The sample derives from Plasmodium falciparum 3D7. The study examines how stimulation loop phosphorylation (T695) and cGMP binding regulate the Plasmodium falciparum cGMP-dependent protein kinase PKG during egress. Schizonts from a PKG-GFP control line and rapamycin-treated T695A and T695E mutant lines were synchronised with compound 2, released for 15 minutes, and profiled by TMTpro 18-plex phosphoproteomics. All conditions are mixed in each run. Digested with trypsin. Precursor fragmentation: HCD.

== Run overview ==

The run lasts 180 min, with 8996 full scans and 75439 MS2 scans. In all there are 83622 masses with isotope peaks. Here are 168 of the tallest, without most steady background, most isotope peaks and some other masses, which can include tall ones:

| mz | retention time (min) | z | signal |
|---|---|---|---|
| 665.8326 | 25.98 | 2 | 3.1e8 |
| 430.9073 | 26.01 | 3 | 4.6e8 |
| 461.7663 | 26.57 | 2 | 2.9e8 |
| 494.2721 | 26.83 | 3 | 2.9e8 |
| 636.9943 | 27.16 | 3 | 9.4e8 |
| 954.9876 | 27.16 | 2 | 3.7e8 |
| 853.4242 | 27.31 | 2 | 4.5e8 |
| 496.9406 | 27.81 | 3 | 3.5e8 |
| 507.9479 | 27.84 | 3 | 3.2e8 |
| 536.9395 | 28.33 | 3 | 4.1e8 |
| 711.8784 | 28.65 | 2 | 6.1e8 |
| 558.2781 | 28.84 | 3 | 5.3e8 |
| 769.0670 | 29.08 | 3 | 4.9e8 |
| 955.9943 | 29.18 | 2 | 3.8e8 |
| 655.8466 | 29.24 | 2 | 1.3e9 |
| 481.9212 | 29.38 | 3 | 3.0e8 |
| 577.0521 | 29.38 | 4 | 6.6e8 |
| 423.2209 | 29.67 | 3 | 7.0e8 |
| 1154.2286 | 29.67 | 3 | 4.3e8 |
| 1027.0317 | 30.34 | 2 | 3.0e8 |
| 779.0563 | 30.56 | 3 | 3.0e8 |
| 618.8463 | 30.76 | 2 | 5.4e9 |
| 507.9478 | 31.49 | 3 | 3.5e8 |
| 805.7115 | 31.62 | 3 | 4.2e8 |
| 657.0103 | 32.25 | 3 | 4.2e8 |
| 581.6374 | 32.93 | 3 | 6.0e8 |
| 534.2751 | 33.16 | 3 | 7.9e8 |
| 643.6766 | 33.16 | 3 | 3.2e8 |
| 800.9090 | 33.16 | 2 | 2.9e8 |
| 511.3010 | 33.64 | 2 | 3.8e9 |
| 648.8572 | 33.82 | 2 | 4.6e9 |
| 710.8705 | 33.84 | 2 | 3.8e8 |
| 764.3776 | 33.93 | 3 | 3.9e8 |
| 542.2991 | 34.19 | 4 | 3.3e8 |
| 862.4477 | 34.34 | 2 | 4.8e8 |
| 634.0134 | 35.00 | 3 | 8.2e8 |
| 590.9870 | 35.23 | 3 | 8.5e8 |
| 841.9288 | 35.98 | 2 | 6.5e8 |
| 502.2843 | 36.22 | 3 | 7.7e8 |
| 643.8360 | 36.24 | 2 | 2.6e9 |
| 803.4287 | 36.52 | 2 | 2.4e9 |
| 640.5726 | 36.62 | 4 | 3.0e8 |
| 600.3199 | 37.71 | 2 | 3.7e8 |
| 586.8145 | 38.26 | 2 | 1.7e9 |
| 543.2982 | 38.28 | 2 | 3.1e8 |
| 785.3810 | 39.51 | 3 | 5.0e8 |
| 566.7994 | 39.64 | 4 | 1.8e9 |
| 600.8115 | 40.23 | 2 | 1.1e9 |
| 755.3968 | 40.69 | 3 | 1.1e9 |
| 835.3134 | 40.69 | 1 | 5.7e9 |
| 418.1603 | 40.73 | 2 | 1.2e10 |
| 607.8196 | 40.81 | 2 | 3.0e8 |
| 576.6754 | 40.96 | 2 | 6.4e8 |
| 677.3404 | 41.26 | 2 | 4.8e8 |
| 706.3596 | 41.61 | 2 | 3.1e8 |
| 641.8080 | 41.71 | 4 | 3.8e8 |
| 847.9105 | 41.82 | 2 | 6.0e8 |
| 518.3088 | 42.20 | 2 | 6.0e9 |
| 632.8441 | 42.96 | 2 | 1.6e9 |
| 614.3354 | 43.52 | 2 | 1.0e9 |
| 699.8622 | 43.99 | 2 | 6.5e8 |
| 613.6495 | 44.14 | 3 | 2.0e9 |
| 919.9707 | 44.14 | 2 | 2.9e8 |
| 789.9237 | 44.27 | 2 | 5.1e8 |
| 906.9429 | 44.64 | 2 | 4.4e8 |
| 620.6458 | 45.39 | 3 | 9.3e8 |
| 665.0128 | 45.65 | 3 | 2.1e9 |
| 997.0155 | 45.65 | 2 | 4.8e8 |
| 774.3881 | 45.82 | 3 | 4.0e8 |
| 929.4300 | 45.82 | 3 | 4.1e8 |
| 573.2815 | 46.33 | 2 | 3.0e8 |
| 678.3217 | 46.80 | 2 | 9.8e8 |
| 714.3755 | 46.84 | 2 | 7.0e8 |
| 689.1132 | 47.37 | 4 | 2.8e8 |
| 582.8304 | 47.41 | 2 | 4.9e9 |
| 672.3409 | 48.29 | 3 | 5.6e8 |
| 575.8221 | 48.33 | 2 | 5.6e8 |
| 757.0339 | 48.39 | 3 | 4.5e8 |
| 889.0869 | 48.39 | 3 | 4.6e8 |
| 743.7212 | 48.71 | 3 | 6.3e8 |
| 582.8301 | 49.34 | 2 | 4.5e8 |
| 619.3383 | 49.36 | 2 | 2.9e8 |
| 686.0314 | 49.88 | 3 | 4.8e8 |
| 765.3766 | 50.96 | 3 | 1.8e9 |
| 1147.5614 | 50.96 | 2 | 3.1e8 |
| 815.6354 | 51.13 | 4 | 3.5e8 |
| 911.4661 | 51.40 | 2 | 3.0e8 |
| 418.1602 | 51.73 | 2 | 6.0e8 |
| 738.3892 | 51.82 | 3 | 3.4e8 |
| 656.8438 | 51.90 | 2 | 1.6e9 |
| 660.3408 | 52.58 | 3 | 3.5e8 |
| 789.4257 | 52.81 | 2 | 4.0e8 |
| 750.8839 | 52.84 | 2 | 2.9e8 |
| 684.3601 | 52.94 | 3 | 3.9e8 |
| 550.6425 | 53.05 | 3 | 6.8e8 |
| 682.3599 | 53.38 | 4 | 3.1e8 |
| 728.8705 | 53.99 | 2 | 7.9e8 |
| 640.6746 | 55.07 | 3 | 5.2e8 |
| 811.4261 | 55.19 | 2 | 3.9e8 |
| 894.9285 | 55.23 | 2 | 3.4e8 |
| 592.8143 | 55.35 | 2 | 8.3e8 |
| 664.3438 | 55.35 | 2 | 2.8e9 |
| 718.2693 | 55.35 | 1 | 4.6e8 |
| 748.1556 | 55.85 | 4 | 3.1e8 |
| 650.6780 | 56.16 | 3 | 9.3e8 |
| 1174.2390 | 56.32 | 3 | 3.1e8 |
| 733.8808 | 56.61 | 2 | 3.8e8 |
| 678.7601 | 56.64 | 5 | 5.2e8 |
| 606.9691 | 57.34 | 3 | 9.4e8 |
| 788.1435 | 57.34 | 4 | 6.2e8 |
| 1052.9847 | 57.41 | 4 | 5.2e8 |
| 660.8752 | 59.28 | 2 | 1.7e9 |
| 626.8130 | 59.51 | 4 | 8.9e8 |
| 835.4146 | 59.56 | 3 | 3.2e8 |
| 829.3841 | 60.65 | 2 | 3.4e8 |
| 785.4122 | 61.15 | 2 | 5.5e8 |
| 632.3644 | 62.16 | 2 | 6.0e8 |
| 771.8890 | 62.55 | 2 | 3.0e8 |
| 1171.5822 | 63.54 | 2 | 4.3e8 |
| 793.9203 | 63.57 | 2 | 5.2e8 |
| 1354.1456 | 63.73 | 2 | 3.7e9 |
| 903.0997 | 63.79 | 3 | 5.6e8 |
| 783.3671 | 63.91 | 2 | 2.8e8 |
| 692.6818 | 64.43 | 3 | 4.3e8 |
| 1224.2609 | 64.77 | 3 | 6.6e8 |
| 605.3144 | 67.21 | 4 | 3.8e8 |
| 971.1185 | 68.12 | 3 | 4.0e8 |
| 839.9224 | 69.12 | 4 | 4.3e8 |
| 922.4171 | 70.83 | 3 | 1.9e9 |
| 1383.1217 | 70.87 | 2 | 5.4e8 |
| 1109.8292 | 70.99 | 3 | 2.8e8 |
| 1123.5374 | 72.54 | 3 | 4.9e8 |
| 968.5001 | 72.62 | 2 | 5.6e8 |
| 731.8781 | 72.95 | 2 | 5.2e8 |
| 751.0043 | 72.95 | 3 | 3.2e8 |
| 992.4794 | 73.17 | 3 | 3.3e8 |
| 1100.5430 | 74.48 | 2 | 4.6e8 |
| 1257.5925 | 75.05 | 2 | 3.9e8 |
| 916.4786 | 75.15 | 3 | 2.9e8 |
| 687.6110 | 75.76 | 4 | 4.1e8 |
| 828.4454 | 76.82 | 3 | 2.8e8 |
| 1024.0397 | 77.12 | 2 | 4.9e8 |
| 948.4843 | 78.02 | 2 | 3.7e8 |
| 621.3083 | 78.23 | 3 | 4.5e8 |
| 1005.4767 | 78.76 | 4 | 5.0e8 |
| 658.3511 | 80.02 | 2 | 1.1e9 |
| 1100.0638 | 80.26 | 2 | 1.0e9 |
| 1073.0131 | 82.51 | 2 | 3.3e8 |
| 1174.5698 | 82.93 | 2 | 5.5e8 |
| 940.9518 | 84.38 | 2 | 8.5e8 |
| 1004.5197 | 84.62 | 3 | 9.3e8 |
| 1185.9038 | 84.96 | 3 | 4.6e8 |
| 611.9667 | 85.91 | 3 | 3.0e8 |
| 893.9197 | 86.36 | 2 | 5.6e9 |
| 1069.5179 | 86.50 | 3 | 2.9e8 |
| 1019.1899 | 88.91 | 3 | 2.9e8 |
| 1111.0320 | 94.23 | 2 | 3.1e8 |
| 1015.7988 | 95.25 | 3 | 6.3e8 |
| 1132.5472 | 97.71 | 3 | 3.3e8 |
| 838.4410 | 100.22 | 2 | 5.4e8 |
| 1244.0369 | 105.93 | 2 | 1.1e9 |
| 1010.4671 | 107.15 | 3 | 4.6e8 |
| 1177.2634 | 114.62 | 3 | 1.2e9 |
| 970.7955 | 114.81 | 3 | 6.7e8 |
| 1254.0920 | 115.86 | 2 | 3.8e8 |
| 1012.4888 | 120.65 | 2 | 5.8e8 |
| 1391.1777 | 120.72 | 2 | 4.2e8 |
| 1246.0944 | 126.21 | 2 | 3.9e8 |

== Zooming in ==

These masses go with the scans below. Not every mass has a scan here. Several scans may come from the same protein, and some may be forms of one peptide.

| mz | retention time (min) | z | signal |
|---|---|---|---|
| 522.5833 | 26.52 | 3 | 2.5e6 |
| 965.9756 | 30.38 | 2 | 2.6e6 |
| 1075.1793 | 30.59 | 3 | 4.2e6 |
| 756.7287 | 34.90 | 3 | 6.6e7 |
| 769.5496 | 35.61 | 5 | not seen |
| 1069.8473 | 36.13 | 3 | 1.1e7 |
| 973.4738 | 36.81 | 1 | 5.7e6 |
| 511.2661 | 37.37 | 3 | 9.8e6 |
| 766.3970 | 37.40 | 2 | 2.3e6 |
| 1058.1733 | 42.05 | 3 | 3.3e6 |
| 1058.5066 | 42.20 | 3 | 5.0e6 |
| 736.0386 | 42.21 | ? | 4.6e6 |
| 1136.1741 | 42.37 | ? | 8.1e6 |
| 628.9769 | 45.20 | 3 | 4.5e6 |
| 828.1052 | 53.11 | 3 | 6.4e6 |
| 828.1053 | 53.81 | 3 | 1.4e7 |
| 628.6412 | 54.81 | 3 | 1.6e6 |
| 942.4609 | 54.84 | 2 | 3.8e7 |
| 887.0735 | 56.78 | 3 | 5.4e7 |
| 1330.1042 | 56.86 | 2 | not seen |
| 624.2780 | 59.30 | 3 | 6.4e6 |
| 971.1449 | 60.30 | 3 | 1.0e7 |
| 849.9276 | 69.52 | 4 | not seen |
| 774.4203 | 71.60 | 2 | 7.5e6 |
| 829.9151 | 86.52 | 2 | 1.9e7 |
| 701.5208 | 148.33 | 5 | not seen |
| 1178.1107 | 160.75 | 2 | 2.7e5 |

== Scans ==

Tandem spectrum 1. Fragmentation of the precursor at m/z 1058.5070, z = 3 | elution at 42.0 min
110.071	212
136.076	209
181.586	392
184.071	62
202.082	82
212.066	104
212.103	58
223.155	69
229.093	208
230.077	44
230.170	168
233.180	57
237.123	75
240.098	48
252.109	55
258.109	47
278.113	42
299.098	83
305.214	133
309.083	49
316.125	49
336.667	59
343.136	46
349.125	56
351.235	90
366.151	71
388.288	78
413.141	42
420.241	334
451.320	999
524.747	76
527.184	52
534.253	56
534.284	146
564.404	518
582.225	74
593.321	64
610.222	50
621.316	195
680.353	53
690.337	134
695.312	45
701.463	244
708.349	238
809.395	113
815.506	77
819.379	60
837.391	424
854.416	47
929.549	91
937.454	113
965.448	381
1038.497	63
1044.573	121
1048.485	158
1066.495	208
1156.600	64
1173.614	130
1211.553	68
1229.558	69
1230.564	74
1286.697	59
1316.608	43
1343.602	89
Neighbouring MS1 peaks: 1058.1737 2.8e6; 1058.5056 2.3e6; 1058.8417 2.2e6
Candidates:
1) (+304.21)-DNSSEQTYNNSNNNIEDNNHIK(+304.21) via the M+1 peak (90%)
Marked peaks:
110.071,immonium H
136.076,immonium Y
184.071,int NS-H2O
202.082,int NS
229.093,int NN
230.077,int DN
240.098,int EQ-H2O
252.109,int NH
258.109,int EQ
278.113,int YN
305.214,whole tag
316.125,int NNS
343.136,int NNN
351.235,y3 2+
366.151,int NNH
420.241,b1
451.320,y1
534.284,b2
564.404,y2
593.321,a3
621.316,b3
680.353,a4
690.337,b4-H2O
701.463,y3
708.349,b4
809.395,a5
815.506,y4
819.379,b5-H2O
837.391,b5
929.549,y5
937.454,a6
965.448,b6
1038.497,a7
1044.573,y6
1048.485,b7-H2O
1066.495,b7
1156.600,y7-NH3
1173.614,y7
1211.553,b8-H2O
1229.558,b8
1230.564,b8 iso1
1286.697,y8
1343.602,b9

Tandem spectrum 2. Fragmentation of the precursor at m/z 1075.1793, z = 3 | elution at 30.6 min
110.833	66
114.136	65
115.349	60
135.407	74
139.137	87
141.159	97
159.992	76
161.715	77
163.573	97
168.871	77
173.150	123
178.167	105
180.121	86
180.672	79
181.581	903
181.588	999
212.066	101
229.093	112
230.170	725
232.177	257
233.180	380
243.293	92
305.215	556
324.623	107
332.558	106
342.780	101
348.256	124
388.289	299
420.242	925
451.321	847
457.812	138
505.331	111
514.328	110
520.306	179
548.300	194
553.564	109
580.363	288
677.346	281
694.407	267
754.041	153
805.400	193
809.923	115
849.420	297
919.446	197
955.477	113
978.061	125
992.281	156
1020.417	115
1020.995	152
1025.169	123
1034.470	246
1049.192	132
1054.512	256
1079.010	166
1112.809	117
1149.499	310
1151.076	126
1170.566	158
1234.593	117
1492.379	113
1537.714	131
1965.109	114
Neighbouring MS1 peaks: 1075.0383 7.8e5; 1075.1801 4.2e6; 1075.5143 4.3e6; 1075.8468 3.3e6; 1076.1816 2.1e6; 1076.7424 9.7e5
Candidates:
1) (+304.21)-DQEQNDDK(+304.21)DQTNDNNM(+15.99)NEK(+304.21) (99%)
Marked peaks:
305.215,whole tag
420.242,b1
451.321,y1
520.306,a2
548.300,b2
580.363,y2
677.346,b3
694.407,y3
805.400,b4
919.446,b5
955.477,y5
1034.470,b6
1149.499,b7
1234.593,y8-CH4SO

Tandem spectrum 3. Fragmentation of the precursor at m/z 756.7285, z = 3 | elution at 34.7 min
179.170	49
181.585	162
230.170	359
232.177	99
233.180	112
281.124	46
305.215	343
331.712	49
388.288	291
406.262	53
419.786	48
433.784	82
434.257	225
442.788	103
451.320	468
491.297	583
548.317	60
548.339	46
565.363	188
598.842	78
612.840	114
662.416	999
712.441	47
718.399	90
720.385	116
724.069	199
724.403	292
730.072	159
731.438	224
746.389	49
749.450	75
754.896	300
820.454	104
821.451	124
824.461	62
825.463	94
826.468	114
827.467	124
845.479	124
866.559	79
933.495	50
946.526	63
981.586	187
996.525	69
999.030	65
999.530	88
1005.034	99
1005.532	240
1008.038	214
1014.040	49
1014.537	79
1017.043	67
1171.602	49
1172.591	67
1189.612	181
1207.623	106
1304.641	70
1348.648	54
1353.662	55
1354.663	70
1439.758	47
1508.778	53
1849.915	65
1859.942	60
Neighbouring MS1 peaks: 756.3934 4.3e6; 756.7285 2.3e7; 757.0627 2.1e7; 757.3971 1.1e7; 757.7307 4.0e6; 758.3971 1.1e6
Candidates:
1) (+304.21)-EK(+304.21)N(+0.98)NET(+79.97)NSPNK(+304.21) (90%)
Marked peaks:
305.215,whole tag
331.712,y3 2+
406.262,a1
433.784,b2 2+
434.257,b1
451.320,y1
491.297,b3 2+
548.317,b4 2+
548.339,y2-NH3
565.363,y2
612.840,b5 2+
662.416,y3
724.069,prec-H3PO4 3+
724.403,prec-H3PO4 3+ iso1
731.438,y4-H2O
749.450,y4
754.896,b8-H3PO4 2+
845.479,y5-H2O
866.559,b2
946.526,y6-H3PO4
981.586,b3
1189.612,y8-H3PO4
1304.641,y9-H3PO4
1508.778,b8-H3PO4

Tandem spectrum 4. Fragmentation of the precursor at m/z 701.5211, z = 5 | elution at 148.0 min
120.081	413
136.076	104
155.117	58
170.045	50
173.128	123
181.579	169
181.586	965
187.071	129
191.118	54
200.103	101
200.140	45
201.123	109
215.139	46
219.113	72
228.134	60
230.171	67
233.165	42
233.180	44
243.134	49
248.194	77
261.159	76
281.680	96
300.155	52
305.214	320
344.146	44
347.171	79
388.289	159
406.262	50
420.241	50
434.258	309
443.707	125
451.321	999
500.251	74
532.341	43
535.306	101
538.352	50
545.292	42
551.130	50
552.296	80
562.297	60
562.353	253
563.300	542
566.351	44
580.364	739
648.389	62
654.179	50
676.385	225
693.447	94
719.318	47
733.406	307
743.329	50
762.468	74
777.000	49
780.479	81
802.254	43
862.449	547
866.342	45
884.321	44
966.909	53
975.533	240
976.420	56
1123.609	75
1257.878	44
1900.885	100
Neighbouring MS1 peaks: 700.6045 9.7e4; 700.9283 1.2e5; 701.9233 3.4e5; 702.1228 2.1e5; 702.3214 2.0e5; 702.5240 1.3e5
Candidates: unassigned

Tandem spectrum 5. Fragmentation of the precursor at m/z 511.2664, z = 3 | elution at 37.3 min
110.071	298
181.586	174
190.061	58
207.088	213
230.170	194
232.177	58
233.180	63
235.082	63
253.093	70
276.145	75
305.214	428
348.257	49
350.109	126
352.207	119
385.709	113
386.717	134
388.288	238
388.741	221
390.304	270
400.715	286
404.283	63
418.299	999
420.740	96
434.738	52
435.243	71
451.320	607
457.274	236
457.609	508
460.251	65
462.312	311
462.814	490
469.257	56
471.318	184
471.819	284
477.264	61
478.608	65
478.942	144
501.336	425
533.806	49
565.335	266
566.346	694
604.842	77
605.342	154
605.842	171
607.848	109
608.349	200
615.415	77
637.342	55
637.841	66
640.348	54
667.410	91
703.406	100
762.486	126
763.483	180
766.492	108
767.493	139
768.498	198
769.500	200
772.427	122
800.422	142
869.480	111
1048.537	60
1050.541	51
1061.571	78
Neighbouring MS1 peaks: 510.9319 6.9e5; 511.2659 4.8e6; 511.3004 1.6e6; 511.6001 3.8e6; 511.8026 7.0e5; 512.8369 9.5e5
Candidates:
1) (+304.21)-LM(+15.99)PS(+79.97)HDK(+304.21) (99%)
Marked peaks:
110.071,immonium H
305.214,whole tag
352.207,y3 2+
386.717,y4-H3PO4 2+
390.304,a1
418.299,b1
434.738,b5-H3PO4 2+
435.243,y5-H3PO4 2+
451.320,y1
478.608,prec-H3PO4 3+
501.336,b2-CH4SO
565.335,b2
566.346,y2
703.406,y3
772.427,y4-H3PO4
869.480,y5-H3PO4

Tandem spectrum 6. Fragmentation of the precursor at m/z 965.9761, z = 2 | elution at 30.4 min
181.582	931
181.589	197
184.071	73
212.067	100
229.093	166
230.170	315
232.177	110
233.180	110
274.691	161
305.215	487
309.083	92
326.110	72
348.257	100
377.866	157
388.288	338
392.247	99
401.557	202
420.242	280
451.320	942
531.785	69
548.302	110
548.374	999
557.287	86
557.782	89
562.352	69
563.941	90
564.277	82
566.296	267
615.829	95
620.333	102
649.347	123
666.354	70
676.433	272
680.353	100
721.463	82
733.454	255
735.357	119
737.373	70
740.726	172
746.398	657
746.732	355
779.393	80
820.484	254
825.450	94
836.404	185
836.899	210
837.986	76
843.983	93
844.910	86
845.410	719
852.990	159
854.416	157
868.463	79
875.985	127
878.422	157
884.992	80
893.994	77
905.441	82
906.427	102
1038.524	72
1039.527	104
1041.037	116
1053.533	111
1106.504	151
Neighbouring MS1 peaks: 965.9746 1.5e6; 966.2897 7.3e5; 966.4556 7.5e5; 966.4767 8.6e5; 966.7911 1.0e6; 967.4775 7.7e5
Compared with scan 2, this peptide measures about 1292.58 Da lighter. Shared peaks include that scan's b1, b2 and y1.
Candidates:
1) (+304.21)-DQTNDNNMNEK(+304.21) (99%)
Marked peaks:
305.215,whole tag
392.247,a1
420.242,b1
451.320,y1
548.302,b2
562.352,y2-H2O
649.347,b3
825.450,y4
878.422,b5
1053.533,y6
1106.504,b7

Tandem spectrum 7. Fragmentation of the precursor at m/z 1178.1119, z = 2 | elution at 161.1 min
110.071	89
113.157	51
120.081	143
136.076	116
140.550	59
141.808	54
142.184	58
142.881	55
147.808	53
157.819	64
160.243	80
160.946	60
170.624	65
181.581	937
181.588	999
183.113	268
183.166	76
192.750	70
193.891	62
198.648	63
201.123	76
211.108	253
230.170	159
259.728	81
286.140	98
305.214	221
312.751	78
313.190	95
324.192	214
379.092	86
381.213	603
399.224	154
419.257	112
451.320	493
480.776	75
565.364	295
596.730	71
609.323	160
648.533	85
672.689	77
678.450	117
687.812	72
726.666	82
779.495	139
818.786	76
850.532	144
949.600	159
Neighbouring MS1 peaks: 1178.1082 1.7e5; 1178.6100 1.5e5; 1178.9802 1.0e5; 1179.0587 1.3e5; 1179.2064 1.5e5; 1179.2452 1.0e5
Candidates:
1) (+42.01)-S(+79.97)VLGIDIGNDNSVVATINK(+304.21) (95%)
Marked peaks:
211.108,b2-H3PO4
286.140,int GID
305.214,whole tag
324.192,b3-H3PO4
381.213,b4-H3PO4
399.224,int LGID
451.320,y1
565.364,y2
609.323,b6-H3PO4
678.450,y3
779.495,y4
850.532,y5
949.600,y6

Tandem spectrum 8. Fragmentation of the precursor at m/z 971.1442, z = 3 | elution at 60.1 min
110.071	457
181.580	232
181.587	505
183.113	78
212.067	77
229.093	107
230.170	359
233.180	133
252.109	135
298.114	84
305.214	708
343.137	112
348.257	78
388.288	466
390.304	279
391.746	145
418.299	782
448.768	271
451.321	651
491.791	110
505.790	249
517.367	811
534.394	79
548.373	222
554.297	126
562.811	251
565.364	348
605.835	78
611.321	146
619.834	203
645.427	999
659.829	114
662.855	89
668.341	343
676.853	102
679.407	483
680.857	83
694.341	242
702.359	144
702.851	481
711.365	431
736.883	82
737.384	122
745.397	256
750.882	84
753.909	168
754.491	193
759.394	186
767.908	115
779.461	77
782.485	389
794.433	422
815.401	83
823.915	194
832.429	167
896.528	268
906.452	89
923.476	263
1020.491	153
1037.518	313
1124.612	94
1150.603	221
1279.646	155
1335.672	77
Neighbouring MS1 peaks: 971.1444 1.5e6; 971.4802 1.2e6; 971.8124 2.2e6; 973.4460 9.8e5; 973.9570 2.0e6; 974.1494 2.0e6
Candidates:
1) (+304.21)-LVQHNNNNNS(+79.97)IELNEDNNK(+304.21) (99%)
Marked peaks:
110.071,immonium H
229.093,int NN
252.109,int HN
305.214,whole tag
343.137,int NNN
390.304,a1
391.746,b4 2+
418.299,b1
448.768,b5 2+
451.321,y1
505.790,b6 2+
517.367,b2
554.297,b7-NH3 2+
562.811,b7 2+
565.364,y2
611.321,b8-NH3 2+
619.834,b8 2+
645.427,b3
668.341,b9-NH3 2+
676.853,b9 2+
679.407,y3
711.365,b10-H3PO4 2+
754.491,a4
767.908,b11-H3PO4 2+
782.485,b4
794.433,y4
832.429,b12-H3PO4 2+
896.528,b5
906.452,y5-NH3
923.476,y5
1020.491,y6-NH3
1037.518,y6
1124.612,b7
1150.603,y7
1279.646,y8
1335.672,b9-NH3

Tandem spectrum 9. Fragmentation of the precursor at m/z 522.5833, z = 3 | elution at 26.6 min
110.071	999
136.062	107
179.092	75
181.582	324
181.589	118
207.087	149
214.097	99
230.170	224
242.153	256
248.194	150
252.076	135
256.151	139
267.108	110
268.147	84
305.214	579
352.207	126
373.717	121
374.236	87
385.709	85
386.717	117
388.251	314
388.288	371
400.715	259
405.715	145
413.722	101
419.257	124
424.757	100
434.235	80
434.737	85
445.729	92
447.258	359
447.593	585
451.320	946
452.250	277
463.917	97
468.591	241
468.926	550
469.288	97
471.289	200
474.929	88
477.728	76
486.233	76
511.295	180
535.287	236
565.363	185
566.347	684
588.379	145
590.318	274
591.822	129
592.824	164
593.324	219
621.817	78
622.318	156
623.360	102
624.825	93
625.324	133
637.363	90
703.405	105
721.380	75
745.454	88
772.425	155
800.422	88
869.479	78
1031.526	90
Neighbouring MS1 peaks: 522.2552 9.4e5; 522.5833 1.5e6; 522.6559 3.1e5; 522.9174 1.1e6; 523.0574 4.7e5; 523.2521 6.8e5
Candidates:
1) (+304.21)-M(+15.99)M(+15.99)PS(+79.97)HDK(+304.21) (95%)
Marked peaks:
110.071,immonium H
305.214,whole tag
352.207,y3 2+
386.717,y4-H3PO4 2+
451.320,y1
452.250,b1
535.287,b2-CH4SO
566.347,y2
703.405,y3
772.425,y4-H3PO4
869.479,y5-H3PO4

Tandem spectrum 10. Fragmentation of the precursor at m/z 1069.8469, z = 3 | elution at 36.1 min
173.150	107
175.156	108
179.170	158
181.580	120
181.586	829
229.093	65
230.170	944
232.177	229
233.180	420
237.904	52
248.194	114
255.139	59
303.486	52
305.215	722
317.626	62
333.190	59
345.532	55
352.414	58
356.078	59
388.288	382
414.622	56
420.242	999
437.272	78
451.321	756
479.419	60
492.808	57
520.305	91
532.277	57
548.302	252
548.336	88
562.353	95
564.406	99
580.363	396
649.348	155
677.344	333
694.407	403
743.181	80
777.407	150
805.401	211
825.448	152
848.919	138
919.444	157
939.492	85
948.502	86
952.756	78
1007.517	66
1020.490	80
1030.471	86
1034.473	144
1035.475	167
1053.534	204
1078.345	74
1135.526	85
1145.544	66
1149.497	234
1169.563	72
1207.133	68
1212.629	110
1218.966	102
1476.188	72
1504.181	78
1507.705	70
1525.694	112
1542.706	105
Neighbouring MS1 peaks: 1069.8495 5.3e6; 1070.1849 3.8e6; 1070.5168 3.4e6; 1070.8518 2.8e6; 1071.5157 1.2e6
Against scan 2, this peptide measures about 16.00 Da lighter. Recurring here: scan 2's b3, b4, b5, b6, b7, y1, y2 and y3. Moved by the same mass: that scan's y5 to 939.492.
Candidates:
1) (+304.21)-DQEQNDDK(+304.21)DQTNDNNMNEK(+304.21) (99%)
Marked peaks:
229.093,int NN
305.215,whole tag
420.242,b1
451.321,y1
520.305,a2
548.302,b2
548.336,int DK(+304.21)
562.353,y2-H2O
580.363,y2
649.348,a3
677.344,b3
694.407,y3
777.407,a4
805.401,b4
825.448,y4
848.919,b9 2+
919.444,b5
939.492,y5
1020.490,b12 2+
1034.473,b6
1035.475,b6 iso1
1053.534,y6
1149.497,b7

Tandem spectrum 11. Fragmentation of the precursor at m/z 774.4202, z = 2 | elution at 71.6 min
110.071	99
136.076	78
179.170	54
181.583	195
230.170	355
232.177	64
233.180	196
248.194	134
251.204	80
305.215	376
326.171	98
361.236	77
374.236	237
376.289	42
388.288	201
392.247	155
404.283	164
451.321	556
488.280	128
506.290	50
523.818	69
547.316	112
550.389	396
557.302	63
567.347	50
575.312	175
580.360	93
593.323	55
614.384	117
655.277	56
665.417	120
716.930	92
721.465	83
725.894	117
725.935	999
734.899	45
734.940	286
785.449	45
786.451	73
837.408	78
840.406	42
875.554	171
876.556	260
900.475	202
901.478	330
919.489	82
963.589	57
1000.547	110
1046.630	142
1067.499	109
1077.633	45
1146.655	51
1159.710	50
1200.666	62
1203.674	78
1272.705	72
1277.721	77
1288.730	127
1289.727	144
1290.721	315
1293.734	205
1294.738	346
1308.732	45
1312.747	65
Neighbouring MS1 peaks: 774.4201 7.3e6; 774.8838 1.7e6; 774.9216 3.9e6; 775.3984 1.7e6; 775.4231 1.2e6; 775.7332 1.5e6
Candidates:
1) (+304.21)-SNS(+79.97)PLDVK(+304.21) (98%)
Marked peaks:
305.215,whole tag
326.171,int PLD
392.247,b1
451.321,y1
488.280,b2-H2O
506.290,b2
550.389,y2
575.312,b3-H3PO4
655.277,b3-H2O
665.417,y3
785.449,b5-H3PO4
875.554,y5
900.475,b6-H3PO4

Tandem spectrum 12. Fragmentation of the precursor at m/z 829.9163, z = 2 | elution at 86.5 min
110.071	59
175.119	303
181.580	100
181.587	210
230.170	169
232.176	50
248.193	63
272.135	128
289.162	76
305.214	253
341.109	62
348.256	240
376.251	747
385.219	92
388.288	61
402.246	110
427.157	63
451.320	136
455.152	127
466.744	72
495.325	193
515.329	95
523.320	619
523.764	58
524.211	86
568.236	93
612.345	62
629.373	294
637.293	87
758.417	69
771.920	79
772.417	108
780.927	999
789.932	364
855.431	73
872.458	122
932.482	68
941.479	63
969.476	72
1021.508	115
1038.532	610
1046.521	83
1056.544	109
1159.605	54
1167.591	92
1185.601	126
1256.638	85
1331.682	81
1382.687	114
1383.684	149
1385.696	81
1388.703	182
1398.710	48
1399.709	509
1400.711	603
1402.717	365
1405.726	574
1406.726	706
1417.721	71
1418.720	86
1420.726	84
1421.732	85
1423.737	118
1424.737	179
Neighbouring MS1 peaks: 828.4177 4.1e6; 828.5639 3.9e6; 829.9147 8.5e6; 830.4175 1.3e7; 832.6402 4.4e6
Candidates:
1) (+304.21)-AFPS(+79.97)NENILNR (99%)
Marked peaks:
175.119,y1
272.135,y2-NH3
289.162,y2
305.214,whole tag
348.256,a1
376.251,b1
385.219,y3-NH3
402.246,y3
495.325,a2
515.329,y4
523.320,b2
612.345,y5-NH3
629.373,y5
758.417,y6
780.927,prec-H3PO4 2+
855.431,y7-NH3
872.458,y7
932.482,b6-H3PO4
941.479,y8-H3PO4
1038.532,y9-H3PO4
1046.521,b7-H3PO4
1159.605,b8-H3PO4
1185.601,y10-H3PO4

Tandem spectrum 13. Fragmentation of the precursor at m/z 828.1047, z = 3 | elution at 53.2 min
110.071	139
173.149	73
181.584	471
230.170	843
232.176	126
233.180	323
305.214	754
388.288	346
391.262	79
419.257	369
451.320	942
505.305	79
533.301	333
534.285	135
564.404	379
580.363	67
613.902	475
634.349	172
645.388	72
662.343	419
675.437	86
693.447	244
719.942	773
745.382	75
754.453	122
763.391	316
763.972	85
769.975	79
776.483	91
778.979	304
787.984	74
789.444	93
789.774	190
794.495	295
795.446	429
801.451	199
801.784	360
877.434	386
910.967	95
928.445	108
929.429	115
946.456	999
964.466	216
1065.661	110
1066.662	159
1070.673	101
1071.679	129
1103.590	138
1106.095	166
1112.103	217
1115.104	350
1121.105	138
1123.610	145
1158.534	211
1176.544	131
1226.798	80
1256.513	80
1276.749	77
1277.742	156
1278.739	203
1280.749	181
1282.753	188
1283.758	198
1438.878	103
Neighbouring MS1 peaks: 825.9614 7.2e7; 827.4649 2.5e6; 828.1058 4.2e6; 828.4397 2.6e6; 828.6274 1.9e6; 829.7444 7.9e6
Candidates:
1) (+304.21)-NNETNS(+79.97)PN(+0.98)K(+304.21)TELK(+304.21) (90%)
Marked peaks:
305.214,whole tag
391.262,a1
419.257,b1
451.320,y1
505.305,a2
533.301,b2
564.404,y2
613.902,y5 2+
634.349,a3
645.388,int PN(+0.98)K(+304.21)
662.343,b3
675.437,y3-H2O
693.447,y3
719.942,y7 2+
745.382,b4-H2O
754.453,y8-H3PO4 2+
763.391,b4
776.483,y4-H2O
794.495,y4
795.446,prec-H3PO4 3+
877.434,b5
910.967,b11-H3PO4 2+
946.456,b6-H3PO4
1158.534,b8-H3PO4
1226.798,y5
1256.513,b8
1438.878,y7

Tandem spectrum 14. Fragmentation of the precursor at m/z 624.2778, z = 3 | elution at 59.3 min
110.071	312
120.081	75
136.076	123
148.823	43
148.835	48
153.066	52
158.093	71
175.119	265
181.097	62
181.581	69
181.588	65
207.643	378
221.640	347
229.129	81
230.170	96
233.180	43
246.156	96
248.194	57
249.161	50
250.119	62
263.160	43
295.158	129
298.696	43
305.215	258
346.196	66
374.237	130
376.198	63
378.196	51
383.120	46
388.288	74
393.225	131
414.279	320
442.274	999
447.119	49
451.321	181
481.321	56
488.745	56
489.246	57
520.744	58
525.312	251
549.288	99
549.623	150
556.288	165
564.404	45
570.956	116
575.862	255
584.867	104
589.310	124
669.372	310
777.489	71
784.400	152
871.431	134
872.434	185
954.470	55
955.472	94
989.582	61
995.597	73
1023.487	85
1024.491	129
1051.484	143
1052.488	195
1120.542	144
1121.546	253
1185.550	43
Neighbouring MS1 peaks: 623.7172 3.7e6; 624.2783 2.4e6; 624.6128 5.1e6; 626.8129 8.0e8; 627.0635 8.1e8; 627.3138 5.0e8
Candidates:
1) (+304.21)-HM(+15.99)PS(+79.97)M(+15.99)SDLYFAR (99%)
Marked peaks:
110.071,immonium H
120.081,immonium F
136.076,immonium Y
158.093,y1-NH3
175.119,y1
221.640,b1 2+
229.129,y2-NH3
246.156,y2
295.158,b2 2+
305.215,whole tag
376.198,y3-NH3
378.196,b4-H3PO4 2+
393.225,y3
414.279,a1
442.274,b1
525.312,b2-CH4SO
556.288,y4
589.310,b2
669.372,y5
784.400,y6
871.431,y7
954.470,y8-CH4SO

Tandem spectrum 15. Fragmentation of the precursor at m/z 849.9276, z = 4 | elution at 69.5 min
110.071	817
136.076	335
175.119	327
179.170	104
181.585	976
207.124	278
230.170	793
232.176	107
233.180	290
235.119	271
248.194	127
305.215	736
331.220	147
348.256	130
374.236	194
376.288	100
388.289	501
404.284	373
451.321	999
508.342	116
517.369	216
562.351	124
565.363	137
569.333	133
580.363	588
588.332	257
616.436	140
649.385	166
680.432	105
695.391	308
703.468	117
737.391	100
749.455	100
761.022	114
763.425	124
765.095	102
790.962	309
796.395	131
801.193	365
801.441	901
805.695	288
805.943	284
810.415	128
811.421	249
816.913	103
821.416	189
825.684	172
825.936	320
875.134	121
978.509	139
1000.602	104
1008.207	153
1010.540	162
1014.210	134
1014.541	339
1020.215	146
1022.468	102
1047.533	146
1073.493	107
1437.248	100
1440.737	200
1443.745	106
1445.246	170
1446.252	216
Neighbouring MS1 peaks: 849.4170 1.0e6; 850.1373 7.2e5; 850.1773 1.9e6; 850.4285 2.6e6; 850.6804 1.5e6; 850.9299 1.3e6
Candidates: no confident match

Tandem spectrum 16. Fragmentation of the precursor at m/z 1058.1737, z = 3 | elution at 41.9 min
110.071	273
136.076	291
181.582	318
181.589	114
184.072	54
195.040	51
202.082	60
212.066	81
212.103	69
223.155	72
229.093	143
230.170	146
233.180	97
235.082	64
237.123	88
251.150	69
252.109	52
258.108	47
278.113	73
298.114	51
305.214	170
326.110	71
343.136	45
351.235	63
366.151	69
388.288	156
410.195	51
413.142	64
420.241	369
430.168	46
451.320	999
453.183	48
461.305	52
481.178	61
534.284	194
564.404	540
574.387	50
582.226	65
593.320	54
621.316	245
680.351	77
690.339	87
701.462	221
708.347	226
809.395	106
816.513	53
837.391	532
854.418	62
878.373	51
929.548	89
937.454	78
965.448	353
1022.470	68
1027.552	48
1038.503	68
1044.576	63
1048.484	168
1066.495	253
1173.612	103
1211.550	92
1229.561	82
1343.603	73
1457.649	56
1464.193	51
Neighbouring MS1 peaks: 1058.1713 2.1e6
Candidates:
1) (+304.21)-DNSSEQTYNNSNNNIEDNNHIK(+304.21) (99%)
Marked peaks:
110.071,immonium H
136.076,immonium Y
184.072,int NS-H2O
202.082,int NS
223.155,int HI-CO
229.093,int NN
251.150,int HI
252.109,int NH
258.108,int EQ
278.113,int YN
305.214,whole tag
343.136,int NNN
351.235,y3 2+
366.151,int NNH
420.241,b1
430.168,int NNSN
451.320,y1
481.178,int DNNH
534.284,b2
564.404,y2
593.320,a3
621.316,b3
680.351,a4
690.339,b4-H2O
701.462,y3
708.347,b4
809.395,a5
837.391,b5
929.548,y5
937.454,a6
965.448,b6
1027.552,y6-NH3
1038.503,a7
1044.576,y6
1048.484,b7-H2O
1066.495,b7
1173.612,y7
1211.550,b8-H2O
1229.561,b8
1343.603,b9
1457.649,b10

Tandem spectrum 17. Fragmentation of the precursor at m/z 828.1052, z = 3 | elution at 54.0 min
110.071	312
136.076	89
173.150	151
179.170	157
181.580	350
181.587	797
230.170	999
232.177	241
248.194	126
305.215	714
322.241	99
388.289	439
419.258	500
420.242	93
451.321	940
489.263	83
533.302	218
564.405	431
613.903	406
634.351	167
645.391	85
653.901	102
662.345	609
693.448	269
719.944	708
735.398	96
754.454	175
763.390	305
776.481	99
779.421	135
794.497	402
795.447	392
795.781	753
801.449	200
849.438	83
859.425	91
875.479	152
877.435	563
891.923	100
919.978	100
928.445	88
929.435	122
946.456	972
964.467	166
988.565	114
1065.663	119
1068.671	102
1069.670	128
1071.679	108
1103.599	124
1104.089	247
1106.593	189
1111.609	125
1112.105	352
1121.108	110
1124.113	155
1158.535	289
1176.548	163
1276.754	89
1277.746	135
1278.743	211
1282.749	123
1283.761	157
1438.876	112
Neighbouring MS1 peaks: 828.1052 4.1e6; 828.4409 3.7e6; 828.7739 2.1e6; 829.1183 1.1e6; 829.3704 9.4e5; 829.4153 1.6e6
The same precursor as scan 13. Shared peaks include that scan's b5, y1, y2, y3, y4, y5 2+, y7 and y7 2+.
Candidates:
1) (+304.21)-NNETNS(+79.97)PN(+0.98)K(+304.21)TELK(+304.21) (90%)
Marked peaks:
305.215,whole tag
419.258,b1
451.321,y1
533.302,b2
564.405,y2
613.903,y5 2+
634.351,a3
645.391,int PN(+0.98)K(+304.21)
662.345,b3
693.448,y3
719.944,y7 2+
735.398,a4
754.454,y8-H3PO4 2+
763.390,b4
776.481,y4-H2O
794.497,y4
795.447,prec-H3PO4 3+
795.781,prec-H3PO4 3+ iso1
849.438,a5
859.425,b5-H2O
875.479,int PN(+0.98)K(+304.21)TE
877.435,b5
946.456,b6-H3PO4
988.565,int PN(+0.98)K(+304.21)TEL
1158.535,b8-H3PO4
1438.876,y7

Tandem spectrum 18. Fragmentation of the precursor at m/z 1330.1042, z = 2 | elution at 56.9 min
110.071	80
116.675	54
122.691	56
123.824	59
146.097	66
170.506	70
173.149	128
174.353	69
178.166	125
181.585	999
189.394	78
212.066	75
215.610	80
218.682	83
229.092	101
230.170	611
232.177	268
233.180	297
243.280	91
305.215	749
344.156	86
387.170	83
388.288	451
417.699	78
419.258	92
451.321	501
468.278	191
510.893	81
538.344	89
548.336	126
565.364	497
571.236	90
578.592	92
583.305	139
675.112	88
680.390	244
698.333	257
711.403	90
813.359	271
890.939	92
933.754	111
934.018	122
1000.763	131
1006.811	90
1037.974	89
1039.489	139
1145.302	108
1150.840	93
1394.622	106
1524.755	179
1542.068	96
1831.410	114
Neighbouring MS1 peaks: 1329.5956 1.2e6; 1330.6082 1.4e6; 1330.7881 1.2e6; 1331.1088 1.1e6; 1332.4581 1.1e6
Candidates:
1) (+304.21)-YDDDK(+304.21)Y(+79.97)DTC(+57.02)DDNK(+304.21) (50%)
2) (+304.21)-YDDDK(+304.21)YDT(+79.97)C(+57.02)DDNK(+304.21) (50%)
The site of the modification is ambiguous.
Marked peaks (top candidate):
305.215,whole tag
451.321,y1
468.278,b1
548.336,y2-NH3
565.364,y2
583.305,b2
680.390,y3
698.333,b3
813.359,b4

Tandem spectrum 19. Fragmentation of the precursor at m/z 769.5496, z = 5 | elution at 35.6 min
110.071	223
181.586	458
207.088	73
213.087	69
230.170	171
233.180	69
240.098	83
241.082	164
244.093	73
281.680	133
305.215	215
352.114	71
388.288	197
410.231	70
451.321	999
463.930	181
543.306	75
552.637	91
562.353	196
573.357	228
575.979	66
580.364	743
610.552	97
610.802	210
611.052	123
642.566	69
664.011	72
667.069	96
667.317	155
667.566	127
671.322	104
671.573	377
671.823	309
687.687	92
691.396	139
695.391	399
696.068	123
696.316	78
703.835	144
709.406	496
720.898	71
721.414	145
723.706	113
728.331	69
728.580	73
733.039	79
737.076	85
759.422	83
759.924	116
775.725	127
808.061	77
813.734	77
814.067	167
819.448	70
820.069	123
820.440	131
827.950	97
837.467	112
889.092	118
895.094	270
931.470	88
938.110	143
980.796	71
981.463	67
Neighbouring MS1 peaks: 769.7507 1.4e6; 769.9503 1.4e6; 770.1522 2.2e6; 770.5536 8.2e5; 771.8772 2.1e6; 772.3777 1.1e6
Candidates:
1) (+304.21)-RK(+304.21)HDEDQHS(+79.97)EHS(+79.97)HQDQDEQEEK(+304.21) (90%)
Marked peaks:
110.071,immonium H
244.093,int DQ
281.680,y2-H2O 2+
305.215,whole tag
410.231,y4-H2O 2+
451.321,y1
463.930,b6 3+
562.353,y2-H2O
573.357,b4 2+
580.364,y2
691.396,y3-H2O
695.391,b6 2+
709.406,y3
759.422,b7 2+
759.924,b7 2+ iso1
819.448,y4-H2O
820.440,y4-NH3
827.950,b8 2+
837.467,y4

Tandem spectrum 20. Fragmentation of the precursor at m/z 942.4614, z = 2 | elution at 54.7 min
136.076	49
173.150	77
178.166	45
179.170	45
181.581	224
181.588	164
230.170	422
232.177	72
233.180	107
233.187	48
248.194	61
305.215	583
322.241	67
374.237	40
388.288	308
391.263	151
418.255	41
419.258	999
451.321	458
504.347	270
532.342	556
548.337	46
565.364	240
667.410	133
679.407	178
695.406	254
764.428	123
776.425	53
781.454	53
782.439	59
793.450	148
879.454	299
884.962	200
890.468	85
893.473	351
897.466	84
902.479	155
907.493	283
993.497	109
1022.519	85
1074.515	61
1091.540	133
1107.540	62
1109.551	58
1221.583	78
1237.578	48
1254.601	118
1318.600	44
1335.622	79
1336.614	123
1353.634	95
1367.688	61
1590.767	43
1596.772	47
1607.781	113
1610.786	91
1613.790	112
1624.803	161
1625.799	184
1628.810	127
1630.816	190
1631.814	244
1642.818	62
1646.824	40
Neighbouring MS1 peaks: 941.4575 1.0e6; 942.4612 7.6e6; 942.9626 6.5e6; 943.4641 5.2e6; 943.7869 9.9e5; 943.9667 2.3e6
Candidates:
1) (+304.21)-NLYS(+79.97)DNNNNK(+304.21) (99%)
Marked peaks:
136.076,immonium Y
305.215,whole tag
391.263,a1
419.258,b1
451.321,y1
504.347,a2
532.342,b2
548.337,y2-NH3
565.364,y2
667.410,a3
679.407,y3
695.406,b3
764.428,b4-H3PO4
776.425,y4-NH3
793.450,y4
879.454,b5-H3PO4
890.468,y5-NH3
893.473,prec-H3PO4 2+
907.493,y5
993.497,b6-H3PO4
1022.519,y6
1091.540,y7-H3PO4
1107.540,b7-H3PO4
1221.583,b8-H3PO4
1254.601,y8-H3PO4
1335.622,b9-H3PO4
1336.614,b9-H3PO4 iso1
1367.688,y9-H3PO4

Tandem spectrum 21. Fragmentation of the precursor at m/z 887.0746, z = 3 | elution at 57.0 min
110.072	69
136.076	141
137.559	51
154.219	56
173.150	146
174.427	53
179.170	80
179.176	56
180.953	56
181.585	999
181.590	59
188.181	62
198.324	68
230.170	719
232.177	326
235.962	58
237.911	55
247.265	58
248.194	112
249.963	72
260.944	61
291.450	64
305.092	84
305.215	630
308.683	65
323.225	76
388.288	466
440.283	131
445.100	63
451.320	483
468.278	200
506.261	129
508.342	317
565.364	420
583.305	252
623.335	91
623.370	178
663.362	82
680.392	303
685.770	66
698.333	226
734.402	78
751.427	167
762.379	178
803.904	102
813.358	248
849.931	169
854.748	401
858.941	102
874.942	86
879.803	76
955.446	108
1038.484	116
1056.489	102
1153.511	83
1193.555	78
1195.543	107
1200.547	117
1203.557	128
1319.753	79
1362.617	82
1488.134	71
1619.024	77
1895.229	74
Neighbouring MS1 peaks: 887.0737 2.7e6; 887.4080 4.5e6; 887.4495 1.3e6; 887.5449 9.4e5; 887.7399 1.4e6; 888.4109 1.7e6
Candidates:
1) (+304.21)-YDDDK(+304.21)YDT(+79.97)C(+57.02)DDNK(+304.21) (99%)
Marked peaks:
136.076,immonium Y
305.215,whole tag
440.283,a1
451.320,y1
468.278,b1
565.364,y2
583.305,b2
623.335,b5 2+
663.362,y3-NH3
680.392,y3
698.333,b3
762.379,b7 2+
803.904,b8-H3PO4 2+
813.358,b4
874.942,y9-H3PO4 2+
955.446,y5
1038.484,y6-H3PO4
1153.511,y7-H3PO4

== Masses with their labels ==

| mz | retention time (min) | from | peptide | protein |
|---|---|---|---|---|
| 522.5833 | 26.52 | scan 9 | (+304.21)-M(+15.99)M(+15.99)PS(+79.97)HDK(+304.21) | phosphatidylinositol 3-kinase (Q8I3V5) |
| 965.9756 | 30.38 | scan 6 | (+304.21)-DQTNDNNMNEK(+304.21) | Heat shock protein 110 (Q8IC01) |
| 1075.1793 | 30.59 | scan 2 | (+304.21)-DQEQNDDK(+304.21)DQTNDNNM(+15.99)NEK(+304.21) | Heat shock protein 110 (Q8IC01) |
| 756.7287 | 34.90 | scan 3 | (+304.21)-EK(+304.21)N(+0.98)NET(+79.97)NSPNK(+304.21) | Heat shock protein 110 (Q8IC01) |
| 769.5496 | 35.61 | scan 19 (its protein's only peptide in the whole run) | (+304.21)-RK(+304.21)HDEDQHS(+79.97)EHS(+79.97)HQDQDEQEEK(+304.21) | Nucleolar protein 56 (Q8III3) (rests on one peptide) |
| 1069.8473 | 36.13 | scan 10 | (+304.21)-DQEQNDDK(+304.21)DQTNDNNMNEK(+304.21) | Heat shock protein 110 (Q8IC01) |
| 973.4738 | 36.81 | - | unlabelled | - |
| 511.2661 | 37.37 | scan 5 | (+304.21)-LM(+15.99)PS(+79.97)HDK(+304.21) | phosphatidylinositol 3-kinase (Q8I3V5) |
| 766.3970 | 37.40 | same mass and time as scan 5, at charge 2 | (+304.21)-LM(+15.99)PS(+79.97)HDK(+304.21) | phosphatidylinositol 3-kinase (Q8I3V5) |
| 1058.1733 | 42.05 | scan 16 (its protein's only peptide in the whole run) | (+304.21)-DNSSEQTYNNSNNNIEDNNHIK(+304.21) | EF-hand calcium-binding domain-containing protein, putative (Q8IKJ8) (rests on one peptide) |
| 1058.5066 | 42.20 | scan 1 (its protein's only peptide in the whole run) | (+304.21)-DNSSEQTYNNSNNNIEDNNHIK(+304.21) via the M+1 peak | EF-hand calcium-binding domain-containing protein, putative (Q8IKJ8) (rests on one peptide) |
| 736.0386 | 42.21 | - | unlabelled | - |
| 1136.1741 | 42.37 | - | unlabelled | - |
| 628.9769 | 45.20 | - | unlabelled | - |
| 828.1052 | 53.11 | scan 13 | (+304.21)-NNETNS(+79.97)PN(+0.98)K(+304.21)TELK(+304.21) | Heat shock protein 110 (Q8IC01) |
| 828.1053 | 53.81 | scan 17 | (+304.21)-NNETNS(+79.97)PN(+0.98)K(+304.21)TELK(+304.21) | Heat shock protein 110 (Q8IC01) |
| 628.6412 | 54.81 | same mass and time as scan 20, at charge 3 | (+304.21)-NLYS(+79.97)DNNNNK(+304.21) | phosphatidylinositol 3-kinase (Q8I3V5) |
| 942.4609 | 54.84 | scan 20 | (+304.21)-NLYS(+79.97)DNNNNK(+304.21) | phosphatidylinositol 3-kinase (Q8I3V5) |
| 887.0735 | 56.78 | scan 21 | (+304.21)-YDDDK(+304.21)YDT(+79.97)C(+57.02)DDNK(+304.21) | phosphatidylinositol 3-kinase (Q8I3V5) |
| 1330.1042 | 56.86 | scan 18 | (+304.21)-YDDDK(+304.21)Y(+79.97)DTC(+57.02)DDNK(+304.21) (site uncertain) | phosphatidylinositol 3-kinase (Q8I3V5) |
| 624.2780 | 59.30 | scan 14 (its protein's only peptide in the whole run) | (+304.21)-HM(+15.99)PS(+79.97)M(+15.99)SDLYFAR | Claudin-like apicomplexan microneme protein, putative (Q8IJA3) (rests on one peptide) |
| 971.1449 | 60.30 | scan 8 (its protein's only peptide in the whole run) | (+304.21)-LVQHNNNNNS(+79.97)IELNEDNNK(+304.21) | Selenide water dikinase, putative (Q8I348) (rests on one peptide) |
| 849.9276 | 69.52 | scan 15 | unlabelled | - |
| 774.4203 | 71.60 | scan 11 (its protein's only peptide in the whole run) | (+304.21)-SNS(+79.97)PLDVK(+304.21) | Succinate dehydrogenase subunit 4, putative (Q8IJU2) (rests on one peptide) |
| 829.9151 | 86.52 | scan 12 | (+304.21)-AFPS(+79.97)NENILNR | phosphatidylinositol 3-kinase (Q8I3V5) |
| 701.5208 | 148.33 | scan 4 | unlabelled | - |
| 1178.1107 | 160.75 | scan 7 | (+42.01)-S(+79.97)VLGIDIGNDNSVVATINK(+304.21) | Heat shock protein 110 (Q8IC01) |

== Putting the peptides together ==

- Scans 2, 3, 6, 7, 10, 13 and 17: 5 peptides of Heat shock protein 110 (PF3D7_0708800, Q8IC01). These scans cover residues 2-20, 557-575 and 582-596 of its 873 residues.
- Scans 5, 9, 12, 18, 20 and 21: 5 peptides of phosphatidylinositol 3-kinase (PF3D7_0515300, Q8I3V5). These scans cover residues 247-259, 1457-1466, 1746-1756, 1801-1807 and 1815-1821 of its 2133 residues.